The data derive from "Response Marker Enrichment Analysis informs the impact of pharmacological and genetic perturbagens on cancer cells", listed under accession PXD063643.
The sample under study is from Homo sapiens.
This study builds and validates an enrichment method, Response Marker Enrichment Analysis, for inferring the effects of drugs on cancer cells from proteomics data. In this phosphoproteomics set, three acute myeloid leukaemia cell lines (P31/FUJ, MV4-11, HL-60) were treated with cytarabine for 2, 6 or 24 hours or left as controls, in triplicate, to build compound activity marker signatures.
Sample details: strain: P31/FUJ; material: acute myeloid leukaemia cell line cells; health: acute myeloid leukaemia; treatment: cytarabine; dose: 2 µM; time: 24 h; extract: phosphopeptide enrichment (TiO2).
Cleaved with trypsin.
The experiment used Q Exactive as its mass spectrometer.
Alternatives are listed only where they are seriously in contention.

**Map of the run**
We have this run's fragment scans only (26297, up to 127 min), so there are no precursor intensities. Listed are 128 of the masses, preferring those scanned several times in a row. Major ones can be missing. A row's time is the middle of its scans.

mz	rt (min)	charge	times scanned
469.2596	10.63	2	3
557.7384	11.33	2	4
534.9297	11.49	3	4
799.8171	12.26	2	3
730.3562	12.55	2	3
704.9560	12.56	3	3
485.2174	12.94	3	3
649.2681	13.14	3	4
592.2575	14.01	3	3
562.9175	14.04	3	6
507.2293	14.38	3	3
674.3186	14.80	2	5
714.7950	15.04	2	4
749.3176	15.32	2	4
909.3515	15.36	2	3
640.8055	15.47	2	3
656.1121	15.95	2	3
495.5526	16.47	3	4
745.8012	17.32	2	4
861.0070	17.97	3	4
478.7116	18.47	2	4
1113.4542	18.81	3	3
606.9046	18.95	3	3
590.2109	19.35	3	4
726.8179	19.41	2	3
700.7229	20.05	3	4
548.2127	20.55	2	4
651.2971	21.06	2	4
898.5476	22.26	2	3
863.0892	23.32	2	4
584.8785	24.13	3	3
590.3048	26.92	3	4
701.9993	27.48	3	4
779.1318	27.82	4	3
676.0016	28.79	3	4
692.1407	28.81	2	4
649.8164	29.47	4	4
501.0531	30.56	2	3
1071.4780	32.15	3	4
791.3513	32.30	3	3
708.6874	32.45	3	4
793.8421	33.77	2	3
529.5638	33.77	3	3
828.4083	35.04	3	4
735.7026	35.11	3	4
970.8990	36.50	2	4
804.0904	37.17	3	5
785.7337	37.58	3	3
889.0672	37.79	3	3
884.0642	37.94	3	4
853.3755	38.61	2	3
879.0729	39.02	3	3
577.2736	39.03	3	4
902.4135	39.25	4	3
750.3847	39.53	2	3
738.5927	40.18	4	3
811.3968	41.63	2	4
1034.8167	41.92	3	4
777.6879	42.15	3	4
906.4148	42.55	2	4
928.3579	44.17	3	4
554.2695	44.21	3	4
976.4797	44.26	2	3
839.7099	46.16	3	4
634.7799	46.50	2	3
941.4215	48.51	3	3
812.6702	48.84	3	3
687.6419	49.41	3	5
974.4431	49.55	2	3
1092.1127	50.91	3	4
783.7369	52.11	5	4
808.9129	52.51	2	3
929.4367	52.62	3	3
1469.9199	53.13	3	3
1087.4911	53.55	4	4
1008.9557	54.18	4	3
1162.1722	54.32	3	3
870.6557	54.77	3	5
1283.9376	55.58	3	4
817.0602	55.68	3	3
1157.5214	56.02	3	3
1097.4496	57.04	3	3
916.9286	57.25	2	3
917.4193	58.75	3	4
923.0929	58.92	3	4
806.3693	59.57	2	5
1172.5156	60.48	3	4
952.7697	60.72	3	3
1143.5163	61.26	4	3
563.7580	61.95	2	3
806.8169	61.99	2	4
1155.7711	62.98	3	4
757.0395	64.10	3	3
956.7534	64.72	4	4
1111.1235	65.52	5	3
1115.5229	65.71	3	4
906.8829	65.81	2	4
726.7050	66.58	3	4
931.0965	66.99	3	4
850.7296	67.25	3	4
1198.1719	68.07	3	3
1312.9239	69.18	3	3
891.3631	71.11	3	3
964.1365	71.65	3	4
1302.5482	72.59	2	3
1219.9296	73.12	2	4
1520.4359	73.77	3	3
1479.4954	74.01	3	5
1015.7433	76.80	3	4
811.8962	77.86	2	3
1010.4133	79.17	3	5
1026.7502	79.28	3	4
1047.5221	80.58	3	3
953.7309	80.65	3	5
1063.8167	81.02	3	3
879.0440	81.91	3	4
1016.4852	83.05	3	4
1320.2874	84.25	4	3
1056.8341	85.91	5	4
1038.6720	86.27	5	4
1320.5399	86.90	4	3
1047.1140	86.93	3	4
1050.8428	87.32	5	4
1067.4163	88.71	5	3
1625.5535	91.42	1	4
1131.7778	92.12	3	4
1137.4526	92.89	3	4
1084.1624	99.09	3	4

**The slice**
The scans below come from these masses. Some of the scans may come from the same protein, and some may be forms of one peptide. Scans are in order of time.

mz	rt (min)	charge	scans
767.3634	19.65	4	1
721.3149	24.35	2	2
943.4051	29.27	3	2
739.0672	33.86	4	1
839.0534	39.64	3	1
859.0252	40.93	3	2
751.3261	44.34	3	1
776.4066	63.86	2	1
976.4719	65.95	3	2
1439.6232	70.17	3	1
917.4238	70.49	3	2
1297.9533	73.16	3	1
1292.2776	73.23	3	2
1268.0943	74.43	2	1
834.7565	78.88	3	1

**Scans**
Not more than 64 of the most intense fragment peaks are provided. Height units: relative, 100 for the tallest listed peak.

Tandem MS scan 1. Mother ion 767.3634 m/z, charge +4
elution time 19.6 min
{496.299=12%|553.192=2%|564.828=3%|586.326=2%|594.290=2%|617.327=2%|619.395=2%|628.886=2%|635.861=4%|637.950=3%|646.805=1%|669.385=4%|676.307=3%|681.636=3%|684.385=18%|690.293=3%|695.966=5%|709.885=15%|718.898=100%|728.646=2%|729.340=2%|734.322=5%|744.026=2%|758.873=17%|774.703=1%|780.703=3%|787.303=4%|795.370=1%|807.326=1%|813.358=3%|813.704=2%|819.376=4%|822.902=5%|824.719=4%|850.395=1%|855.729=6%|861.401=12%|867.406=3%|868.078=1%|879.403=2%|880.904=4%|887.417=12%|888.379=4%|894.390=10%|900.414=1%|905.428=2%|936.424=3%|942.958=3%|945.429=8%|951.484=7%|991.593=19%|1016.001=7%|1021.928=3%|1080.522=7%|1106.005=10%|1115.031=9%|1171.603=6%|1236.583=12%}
Ions assigned:
- y9, 991.593
- y12-H2O(2+), 684.385
- y21-H3PO4(2+), 1236.583
- y9(2+), 496.299
- y19-H3PO4(2+), 1115.031
- y17(2+), 1016.001
- y16(2+), 951.484
- y18(2+), 1080.522
- y6, 669.385
- y10(2+), 564.828
- y16-NH3(2+), 942.958
- internal PPKPAK, 619.395
Peptide call: AALIQDQS(ph)EEEEEEEKHPPKPAKPEK
How sure: good
From: ATP-binding cassette sub-family F member 1 (ABCF1, Q8NE71)

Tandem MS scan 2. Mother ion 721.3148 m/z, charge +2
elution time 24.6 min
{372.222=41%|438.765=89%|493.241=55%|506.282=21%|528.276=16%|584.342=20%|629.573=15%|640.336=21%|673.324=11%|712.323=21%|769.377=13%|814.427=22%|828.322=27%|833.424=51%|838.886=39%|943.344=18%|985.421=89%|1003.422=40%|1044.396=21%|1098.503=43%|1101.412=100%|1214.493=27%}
Ions assigned:
- y10, 1101.412
- y3, 372.222
- y10-H3PO4, 1003.422
- y7, 828.322
- y11, 1214.493
- y9, 1044.396
- prec-H2O(2+), 712.323
- y8, 943.344
- y5-H3PO4, 528.276
Peptide call: LNLGTDSDSS(ph)PQK
How sure: fair
Could also be: LNLGTDSDS(ph)SPQK, speculative
From: Serine/threonine-protein kinase N1 (PKN1, Q16512)

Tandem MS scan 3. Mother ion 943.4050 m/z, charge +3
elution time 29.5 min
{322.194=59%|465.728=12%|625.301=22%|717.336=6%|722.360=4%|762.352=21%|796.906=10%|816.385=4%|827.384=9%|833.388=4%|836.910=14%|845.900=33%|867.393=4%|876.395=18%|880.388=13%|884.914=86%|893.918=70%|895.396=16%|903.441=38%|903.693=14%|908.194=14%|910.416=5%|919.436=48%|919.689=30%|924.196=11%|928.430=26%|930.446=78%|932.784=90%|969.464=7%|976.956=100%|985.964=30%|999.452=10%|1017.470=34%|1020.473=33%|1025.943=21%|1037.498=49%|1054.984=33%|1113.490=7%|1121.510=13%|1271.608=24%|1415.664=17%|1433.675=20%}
Ions assigned:
- y18-H3PO4(2+), 976.956
- y16-H2O(2+), 884.914
- y8, 930.446
- y16(2+), 893.918
- y9, 1017.470
- y19-H3PO4(2+), 1020.473
- y17-H3PO4(2+), 928.430
- y5, 625.301
- y18(2+), 1025.943
- y6, 762.352
- y13, 1433.675
- y13-H2O, 1415.664
- y8(2+), 465.728
- y9-H2O, 999.452
- y13(2+), 717.336
- y7, 833.388
Peptide call: VDSSTNSSPS(ph)PQQSESLSPAHTSDFR
How sure: good
From: B-cell CLL/lymphoma 7 protein family member B (BCL7B, Q9BQE9)

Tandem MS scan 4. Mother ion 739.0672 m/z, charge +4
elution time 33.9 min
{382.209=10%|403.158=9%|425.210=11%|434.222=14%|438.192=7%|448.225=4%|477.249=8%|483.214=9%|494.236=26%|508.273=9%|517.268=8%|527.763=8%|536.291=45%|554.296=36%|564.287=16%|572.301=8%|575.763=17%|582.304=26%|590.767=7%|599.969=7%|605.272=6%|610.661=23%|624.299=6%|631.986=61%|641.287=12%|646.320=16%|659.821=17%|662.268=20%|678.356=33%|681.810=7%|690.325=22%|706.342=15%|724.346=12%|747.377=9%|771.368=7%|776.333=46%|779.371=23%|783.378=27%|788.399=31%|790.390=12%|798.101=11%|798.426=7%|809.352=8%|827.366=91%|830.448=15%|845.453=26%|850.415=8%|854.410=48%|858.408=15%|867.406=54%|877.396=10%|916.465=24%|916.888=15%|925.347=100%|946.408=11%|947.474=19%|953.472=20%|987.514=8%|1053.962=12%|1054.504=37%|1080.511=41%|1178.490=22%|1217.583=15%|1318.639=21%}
Ions assigned:
- y15(2+), 867.406
- y7, 854.410
- y6, 783.378
- b6-H3PO4, 582.304
- y13-H2O(2+), 779.371
- y11, 1318.639
- y8, 953.472
- b6-H2O, 662.268
- y11(2+), 659.821
- y5, 646.320
- y10, 1217.583
- y15-H2O(2+), 858.408
- y12(2+), 724.346
- y8(2+), 477.249
- y9(2+), 527.763
- y4, 517.268
Peptide call: RAPSTS(ph)PS(ph)FEGTQETYTVAHEENVR
How sure: speculative
Could also be: RAPS(ph)TSPS(ph)FEGTQETYTVAHEENVR, speculative; RAPS(ph)TS(ph)PSFEGTQETYTVAHEENVR, speculative; RAPST(ph)S(ph)PSFEGTQETYTVAHEENVR, speculative
From: MAPK regulated corepressor interacting protein 2 (MCRIP2, Q9BUT9), if the peptide is right

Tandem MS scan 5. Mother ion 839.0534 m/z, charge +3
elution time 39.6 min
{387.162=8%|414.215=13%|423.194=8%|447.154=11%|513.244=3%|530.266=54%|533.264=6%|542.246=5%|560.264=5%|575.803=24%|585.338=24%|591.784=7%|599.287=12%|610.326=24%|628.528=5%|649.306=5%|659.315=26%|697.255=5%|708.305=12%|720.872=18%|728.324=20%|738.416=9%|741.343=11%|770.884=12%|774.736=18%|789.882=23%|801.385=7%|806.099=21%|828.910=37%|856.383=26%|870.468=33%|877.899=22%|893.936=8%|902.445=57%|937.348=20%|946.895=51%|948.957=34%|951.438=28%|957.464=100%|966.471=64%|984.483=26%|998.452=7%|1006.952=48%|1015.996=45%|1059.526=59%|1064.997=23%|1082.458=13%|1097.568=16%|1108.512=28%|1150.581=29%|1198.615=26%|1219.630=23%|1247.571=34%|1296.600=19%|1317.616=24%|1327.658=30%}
Ions assigned:
- y17-H3PO4(2+), 966.471
- y19-H3PO4(2+), 1059.526
- y16-H3PO4(2+), 902.445
- y5, 530.266
- y17-NH3(2+), 1006.952
- y18-H3PO4(2+), 1015.996
- y15-H3PO4(2+), 828.910
- y12-H3PO4, 1327.658
- y19(2+), 1108.512
- y16(2+), 951.438
- y8-H3PO4, 856.383
- y9-H3PO4, 984.483
- y11-H3PO4, 1198.615
- y18(2+), 1064.997
- y15(2+), 877.899
- y8-NH3, 937.348
- y7-H3PO4, 728.324
- y11, 1296.600
- y13-H3PO4(2+), 720.872
- y10-H3PO4, 1097.568
- y9, 1082.458
- y6-H3PO4, 599.287
- b5, 387.162
- y6, 697.255
- y5-NH3, 513.244
Peptide call: GGGQSVQFTDIETLKQES(ph)PNGSR
How sure: firm
From: Kinesin-like protein KIF23 (KIF23, Q02241)

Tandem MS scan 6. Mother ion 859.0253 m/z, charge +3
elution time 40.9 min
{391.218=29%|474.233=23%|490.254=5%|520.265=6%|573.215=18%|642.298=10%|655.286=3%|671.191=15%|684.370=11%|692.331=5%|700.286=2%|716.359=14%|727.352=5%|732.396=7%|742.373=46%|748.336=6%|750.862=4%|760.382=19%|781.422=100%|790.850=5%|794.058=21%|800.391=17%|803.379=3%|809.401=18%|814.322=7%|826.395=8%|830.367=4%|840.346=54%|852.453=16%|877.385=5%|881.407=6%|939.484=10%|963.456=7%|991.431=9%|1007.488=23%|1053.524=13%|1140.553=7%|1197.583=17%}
Ions assigned:
- y7, 781.422
- y7(2+), 391.218
- y4, 474.233
- y12, 1197.583
- y8, 852.453
- b5-H3PO4, 671.191
- y10, 1053.524
- y6, 684.370
- y9, 939.484
- y11, 1140.553
Peptide call: S(ph)RS(ph)PT(ph)PPSSAGLGSNSAPPIPDSR
How sure: tentative
Could also be: SRS(ph)PT(ph)PPSS(ph)AGLGSNSAPPIPDSR, speculative; SRS(ph)PT(ph)PPS(ph)SAGLGSNSAPPIPDSR, speculative; S(ph)RS(ph)PTPPSS(ph)AGLGSNSAPPIPDSR, speculative
From: Calcium homeostasis endoplasmic reticulum protein (CHERP, Q8IWX8), if the peptide is right

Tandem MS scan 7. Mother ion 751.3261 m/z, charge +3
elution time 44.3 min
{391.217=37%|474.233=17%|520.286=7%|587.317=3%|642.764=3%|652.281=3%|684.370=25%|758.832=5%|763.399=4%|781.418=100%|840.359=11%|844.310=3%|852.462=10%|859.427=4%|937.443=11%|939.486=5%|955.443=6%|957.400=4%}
Ions assigned:
- y7, 781.418
- y7(2+), 391.217
- y6, 684.370
- y4, 474.233
- y8, 852.462
- y9, 939.486
- y16(2+), 763.399
- b10-H3PO4, 957.400
- y5, 587.317
Peptide call: S(ph)PT(ph)PPSSAGLGSNSAPPIPDSR
How sure: speculative
Could also be: S(ph)PTPPS(ph)SAGLGSNSAPPIPDSR, speculative; S(ph)PTPPSS(ph)AGLGSNSAPPIPDSR, speculative; S(ph)PTPPSSAGLGS(ph)NSAPPIPDSR, speculative
From: Calcium homeostasis endoplasmic reticulum protein (CHERP, Q8IWX8), if the peptide is right

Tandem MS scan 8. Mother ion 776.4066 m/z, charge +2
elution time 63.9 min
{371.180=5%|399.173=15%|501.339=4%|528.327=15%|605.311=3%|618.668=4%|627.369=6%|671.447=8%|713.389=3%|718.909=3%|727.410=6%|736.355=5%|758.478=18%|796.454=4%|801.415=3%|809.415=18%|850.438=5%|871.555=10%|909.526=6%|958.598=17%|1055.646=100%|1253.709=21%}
Ions assigned:
- y10, 1055.646
- y12-H3PO4, 1253.709
- y7, 758.478
- y9, 958.598
- y10(2+), 528.327
- y8, 871.555
- y6, 671.447
- prec-H3PO4(2+), 727.410
- y4, 501.339
Peptide call: TVS(ph)EPSLSGLLQIK
How sure: good
Could also be: T(ph)VSEPSLSGLLQIK, speculative
From: Methylcytosine dioxygenase TET2 (TET2, Q6N021)

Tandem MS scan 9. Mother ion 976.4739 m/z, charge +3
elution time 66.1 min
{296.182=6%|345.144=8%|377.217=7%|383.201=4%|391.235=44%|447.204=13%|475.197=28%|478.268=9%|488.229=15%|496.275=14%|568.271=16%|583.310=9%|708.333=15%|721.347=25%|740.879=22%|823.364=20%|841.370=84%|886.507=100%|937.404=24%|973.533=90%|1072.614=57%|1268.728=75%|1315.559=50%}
Ions assigned:
- y8, 886.507
- y9, 973.533
- y12, 1268.728
- y10, 1072.614
- y3, 391.235
- internal PS(ph)PI, 475.197
- b8-H3PO4, 721.347
- internal PGADNL, 568.271
- internal PPTSI, 496.275
- y9-H2O(2+), 478.268
- b4, 345.144
- y5(2+), 296.182
Peptide call: DSAAPS(ph)PIPGADNLSADPVVSPPTSIPFK
How sure: fair
Could also be: DSAAPSPIPGADNLS(ph)ADPVVSPPTSIPFK, speculative
From: FK506-binding protein 15 (FKBP15, Q5T1M5)

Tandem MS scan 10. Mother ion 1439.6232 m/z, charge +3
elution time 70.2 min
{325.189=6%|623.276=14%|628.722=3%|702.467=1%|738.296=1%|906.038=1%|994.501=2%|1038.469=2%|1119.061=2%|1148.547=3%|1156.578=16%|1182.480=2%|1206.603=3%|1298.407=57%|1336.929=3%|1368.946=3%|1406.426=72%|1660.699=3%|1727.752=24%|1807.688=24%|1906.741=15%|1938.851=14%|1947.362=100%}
Ions assigned:
- y33-H3PO4(2+), 1947.362
- y15-H3PO4, 1807.688
- y29-H3PO4(2+), 1727.752
- b20(2+), 1156.578
- y16-H3PO4, 1906.741
- y32-H2O(2+), 1938.851
- y5, 623.276
- b3, 325.189
- y20-H3PO4(2+), 1182.480
- y6, 738.296
Peptide call: NPLPNIDHELQELLIDRGEDVPS(ph)EEEEEEEN(deam)GFEDR via the M+1 peak
How sure: tentative
From: RNA-binding protein NOB1 (NOB1, Q9ULX3), if the peptide is right

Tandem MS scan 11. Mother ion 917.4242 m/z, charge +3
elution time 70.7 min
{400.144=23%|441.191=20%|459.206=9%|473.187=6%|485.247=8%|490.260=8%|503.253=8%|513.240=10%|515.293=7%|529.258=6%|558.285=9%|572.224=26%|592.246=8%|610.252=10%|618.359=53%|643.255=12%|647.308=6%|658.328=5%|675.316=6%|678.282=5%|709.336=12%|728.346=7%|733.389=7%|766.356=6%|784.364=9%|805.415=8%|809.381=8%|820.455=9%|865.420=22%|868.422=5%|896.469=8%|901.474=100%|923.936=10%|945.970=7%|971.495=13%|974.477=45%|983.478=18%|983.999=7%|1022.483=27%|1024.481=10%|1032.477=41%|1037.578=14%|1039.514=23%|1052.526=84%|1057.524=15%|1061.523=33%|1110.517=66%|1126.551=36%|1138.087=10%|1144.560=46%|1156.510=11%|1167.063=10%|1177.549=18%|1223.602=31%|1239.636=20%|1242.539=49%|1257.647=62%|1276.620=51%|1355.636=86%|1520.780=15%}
Ions assigned:
- y8, 901.474
- y12, 1355.636
- y20(2+), 1110.517
- y12-H3PO4, 1257.647
- y5, 618.359
- y11, 1242.539
- y11-H3PO4, 1144.560
- y18(2+), 1032.477
- y20-H3PO4(2+), 1061.523
- b5-H2O, 400.144
- y18-H3PO4(2+), 983.478
- y10-H3PO4, 1057.524
- y21(2+), 1167.063
- y4, 490.260
- y14(2+), 809.381
- y6, 733.389
Peptide call: SESGGLGVSMVEYVLSSS(ph)PADKLDSR
How sure: fair
Could also be: SESGGLGVSMVEYVLSS(ph)SPADKLDSR, speculative
From: Pumilio homolog 2 (PUM2, Q8TB72)

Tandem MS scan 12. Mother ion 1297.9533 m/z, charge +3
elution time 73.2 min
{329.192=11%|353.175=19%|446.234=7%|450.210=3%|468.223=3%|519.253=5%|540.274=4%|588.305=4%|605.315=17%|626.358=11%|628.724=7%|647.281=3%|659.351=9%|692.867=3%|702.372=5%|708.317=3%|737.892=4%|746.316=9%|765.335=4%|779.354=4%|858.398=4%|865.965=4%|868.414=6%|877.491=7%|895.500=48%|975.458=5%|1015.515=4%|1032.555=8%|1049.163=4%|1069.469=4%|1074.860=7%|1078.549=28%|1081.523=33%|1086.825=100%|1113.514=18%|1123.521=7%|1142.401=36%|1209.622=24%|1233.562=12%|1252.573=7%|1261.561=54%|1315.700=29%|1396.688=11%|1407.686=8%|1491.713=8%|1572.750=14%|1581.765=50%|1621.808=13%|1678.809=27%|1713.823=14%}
Ions assigned:
- y9, 895.500
- y13, 1315.700
- b3-NH3, 353.175
- y28(2+), 1572.750
- y3, 329.192
- y6, 626.358
- internal PPWSYD, 746.316
- y10, 1032.555
- y9-H2O, 877.491
- y17-H2O(2+), 868.414
- y10-NH3, 1015.515
- internal SPPW, 468.223
- y14-H3PO4(2+), 692.867
Peptide call: QIQPSPPWSYDQSYQYLGSIAS(ph)PSVHPATPISPGR
How sure: speculative
Could also be: QIQPS(ph)PPWSYDQSYQYLGSIASPSVHPATPISPGR, speculative
From: Runt-related transcription factor 1 (RUNX1, Q01196), if the peptide is right

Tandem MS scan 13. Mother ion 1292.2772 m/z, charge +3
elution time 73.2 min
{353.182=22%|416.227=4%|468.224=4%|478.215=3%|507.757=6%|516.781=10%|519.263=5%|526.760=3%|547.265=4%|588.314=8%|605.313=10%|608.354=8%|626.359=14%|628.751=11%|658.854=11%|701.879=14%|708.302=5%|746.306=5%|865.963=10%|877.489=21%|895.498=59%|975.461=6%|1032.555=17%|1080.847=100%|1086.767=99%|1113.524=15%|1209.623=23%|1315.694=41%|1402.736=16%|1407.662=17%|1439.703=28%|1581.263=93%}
Ions assigned:
- y29(2+), 1581.263
- y9, 895.498
- y13, 1315.694
- y27(2+), 1439.703
- b3, 353.182
- y9-H2O, 877.489
- y10, 1032.555
- y14, 1402.736
- y6, 626.359
- y14(2+), 701.879
- y18(2+), 865.963
- y10(2+), 516.781
- y6-H2O, 608.354
- b5-H3PO4, 519.263
- internal PPWS, 468.224
- y4, 416.227
Peptide call: (pyro)-QIQPS(ph)PPWSYDQSYQYLGSIASPSVHPATPISPGR
How sure: good
From: Runt-related transcription factor 1 (RUNX1, Q01196)

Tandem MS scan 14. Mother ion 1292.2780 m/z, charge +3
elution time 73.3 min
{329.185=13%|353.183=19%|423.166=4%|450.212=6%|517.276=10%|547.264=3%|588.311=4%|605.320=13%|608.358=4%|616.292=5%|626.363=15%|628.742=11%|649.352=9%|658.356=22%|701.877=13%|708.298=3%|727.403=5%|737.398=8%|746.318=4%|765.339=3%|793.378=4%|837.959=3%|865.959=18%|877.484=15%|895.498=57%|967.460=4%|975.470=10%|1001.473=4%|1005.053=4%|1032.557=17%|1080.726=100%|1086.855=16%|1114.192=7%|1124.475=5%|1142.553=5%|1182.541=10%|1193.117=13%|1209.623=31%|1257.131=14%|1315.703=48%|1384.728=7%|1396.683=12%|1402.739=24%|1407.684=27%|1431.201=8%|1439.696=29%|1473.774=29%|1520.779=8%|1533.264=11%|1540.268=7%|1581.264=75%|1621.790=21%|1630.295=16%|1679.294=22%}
Same precursor as scan 13 and at about the same time. Recurring here: scan 13's y9, y10, y13, y14, y14(2+), y18(2+), y27(2+) and y29(2+).
Ions assigned:
- y29(2+), 1581.264
- y9, 895.498
- y13, 1315.703
- y15, 1473.774
- y27(2+), 1439.696
- y14, 1402.739
- y13(2+), 658.356
- b3, 353.183
- y18(2+), 865.959
- y10, 1032.557
- y9-H2O, 877.484
- y6, 626.363
- y24(2+), 1257.131
- y23(2+), 1193.117
- y14(2+), 701.877
- y13-H2O(2+), 649.352
- y15(2+), 737.398
- y27-NH3(2+), 1431.201
- y14-H2O, 1384.728
- y7, 727.403
- y6-H2O, 608.358
Peptide call: (pyro)-QIQPS(ph)PPWSYDQSYQYLGSIASPSVHPATPISPGR
How sure: good
From: Runt-related transcription factor 1 (RUNX1, Q01196)

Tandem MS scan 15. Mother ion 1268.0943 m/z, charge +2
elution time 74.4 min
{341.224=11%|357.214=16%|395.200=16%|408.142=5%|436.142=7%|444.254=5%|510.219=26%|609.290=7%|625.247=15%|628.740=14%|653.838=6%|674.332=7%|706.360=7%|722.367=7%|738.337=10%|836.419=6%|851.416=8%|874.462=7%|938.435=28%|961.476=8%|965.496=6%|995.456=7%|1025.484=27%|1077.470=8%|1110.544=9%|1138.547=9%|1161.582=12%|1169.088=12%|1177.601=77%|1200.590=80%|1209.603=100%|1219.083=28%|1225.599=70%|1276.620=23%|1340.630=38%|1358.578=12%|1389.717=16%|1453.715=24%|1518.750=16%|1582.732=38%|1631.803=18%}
Ions assigned:
- y11, 1225.599
- y14, 1582.732
- y12, 1340.630
- y8, 938.435
- y9, 1025.484
- y4, 510.219
- y13, 1453.715
- y12-CH4SO, 1276.620
- b3, 357.214
- y13-CH4SO, 1389.717
- y14-CH4SO, 1518.750
- y3, 395.200
- y5, 625.247
- y6, 738.337
- y10, 1138.547
- y7, 851.416
- y6-CH4SO, 674.332
- b13-H3PO4(2+), 706.360
Peptide call: EKVS(ph)SIDLEIDSLSSLLDDM(ox)TK via the M+1 peak
How sure: tentative
Could also be: EKVSS(ph)IDLEIDSLSSLLDDM(ox)TK via the M+1 peak, tentative
From: Zyxin (ZYX, Q15942)

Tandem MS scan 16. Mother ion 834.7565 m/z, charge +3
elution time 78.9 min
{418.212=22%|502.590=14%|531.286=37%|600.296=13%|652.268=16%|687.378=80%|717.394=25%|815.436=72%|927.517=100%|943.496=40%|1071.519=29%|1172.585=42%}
Ions assigned:
- y6, 687.378
- y7, 815.436
- y10, 1172.585
- y8, 943.496
- y4, 531.286
Peptide call: FATLTELVEYYTQQQGVLQDR
How sure: good
From: Tyrosine-protein phosphatase non-receptor type 6 (PTPN6, P29350)

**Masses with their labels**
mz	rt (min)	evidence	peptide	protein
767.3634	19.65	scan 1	AALIQDQS(ph)EEEEEEEKHPPKPAKPEK	ABCF1
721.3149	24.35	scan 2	LNLGTDSDSS(ph)PQK (site uncertain)	PKN1
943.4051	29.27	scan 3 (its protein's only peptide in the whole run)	VDSSTNSSPS(ph)PQQSESLSPAHTSDFR	BCL7B (rests on one peptide)
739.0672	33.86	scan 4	RAPSTS(ph)PS(ph)FEGTQETYTVAHEENVR (only a guess)	MCRIP2, if the peptide is right
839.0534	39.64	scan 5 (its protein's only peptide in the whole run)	GGGQSVQFTDIETLKQES(ph)PNGSR	KIF23 (rests on one peptide)
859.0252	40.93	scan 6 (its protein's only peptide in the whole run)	S(ph)RS(ph)PT(ph)PPSSAGLGSNSAPPIPDSR (only a guess)	CHERP, if the peptide is right (rests on one peptide)
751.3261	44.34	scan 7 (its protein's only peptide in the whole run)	S(ph)PT(ph)PPSSAGLGSNSAPPIPDSR (only a guess)	CHERP, if the peptide is right (rests on one peptide)
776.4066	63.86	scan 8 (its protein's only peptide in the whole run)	TVS(ph)EPSLSGLLQIK (site uncertain)	TET2 (rests on one peptide)
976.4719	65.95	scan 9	DSAAPS(ph)PIPGADNLSADPVVSPPTSIPFK (site uncertain)	FKBP15
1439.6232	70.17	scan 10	NPLPNIDHELQELLIDRGEDVPS(ph)EEEEEEEN(deam)GFEDR via the M+1 peak (uncertain)	NOB1, if the peptide is right
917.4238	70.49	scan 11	SESGGLGVSMVEYVLSSS(ph)PADKLDSR (site uncertain)	PUM2
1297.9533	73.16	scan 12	QIQPSPPWSYDQSYQYLGSIAS(ph)PSVHPATPISPGR (only a guess)	RUNX1, if the peptide is right
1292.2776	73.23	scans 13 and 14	(pyro)-QIQPS(ph)PPWSYDQSYQYLGSIASPSVHPATPISPGR	RUNX1
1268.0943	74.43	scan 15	EKVS(ph)SIDLEIDSLSSLLDDM(ox)TK via the M+1 peak (site uncertain)	ZYX
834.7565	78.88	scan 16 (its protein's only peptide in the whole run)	FATLTELVEYYTQQQGVLQDR	PTPN6 (rests on one peptide)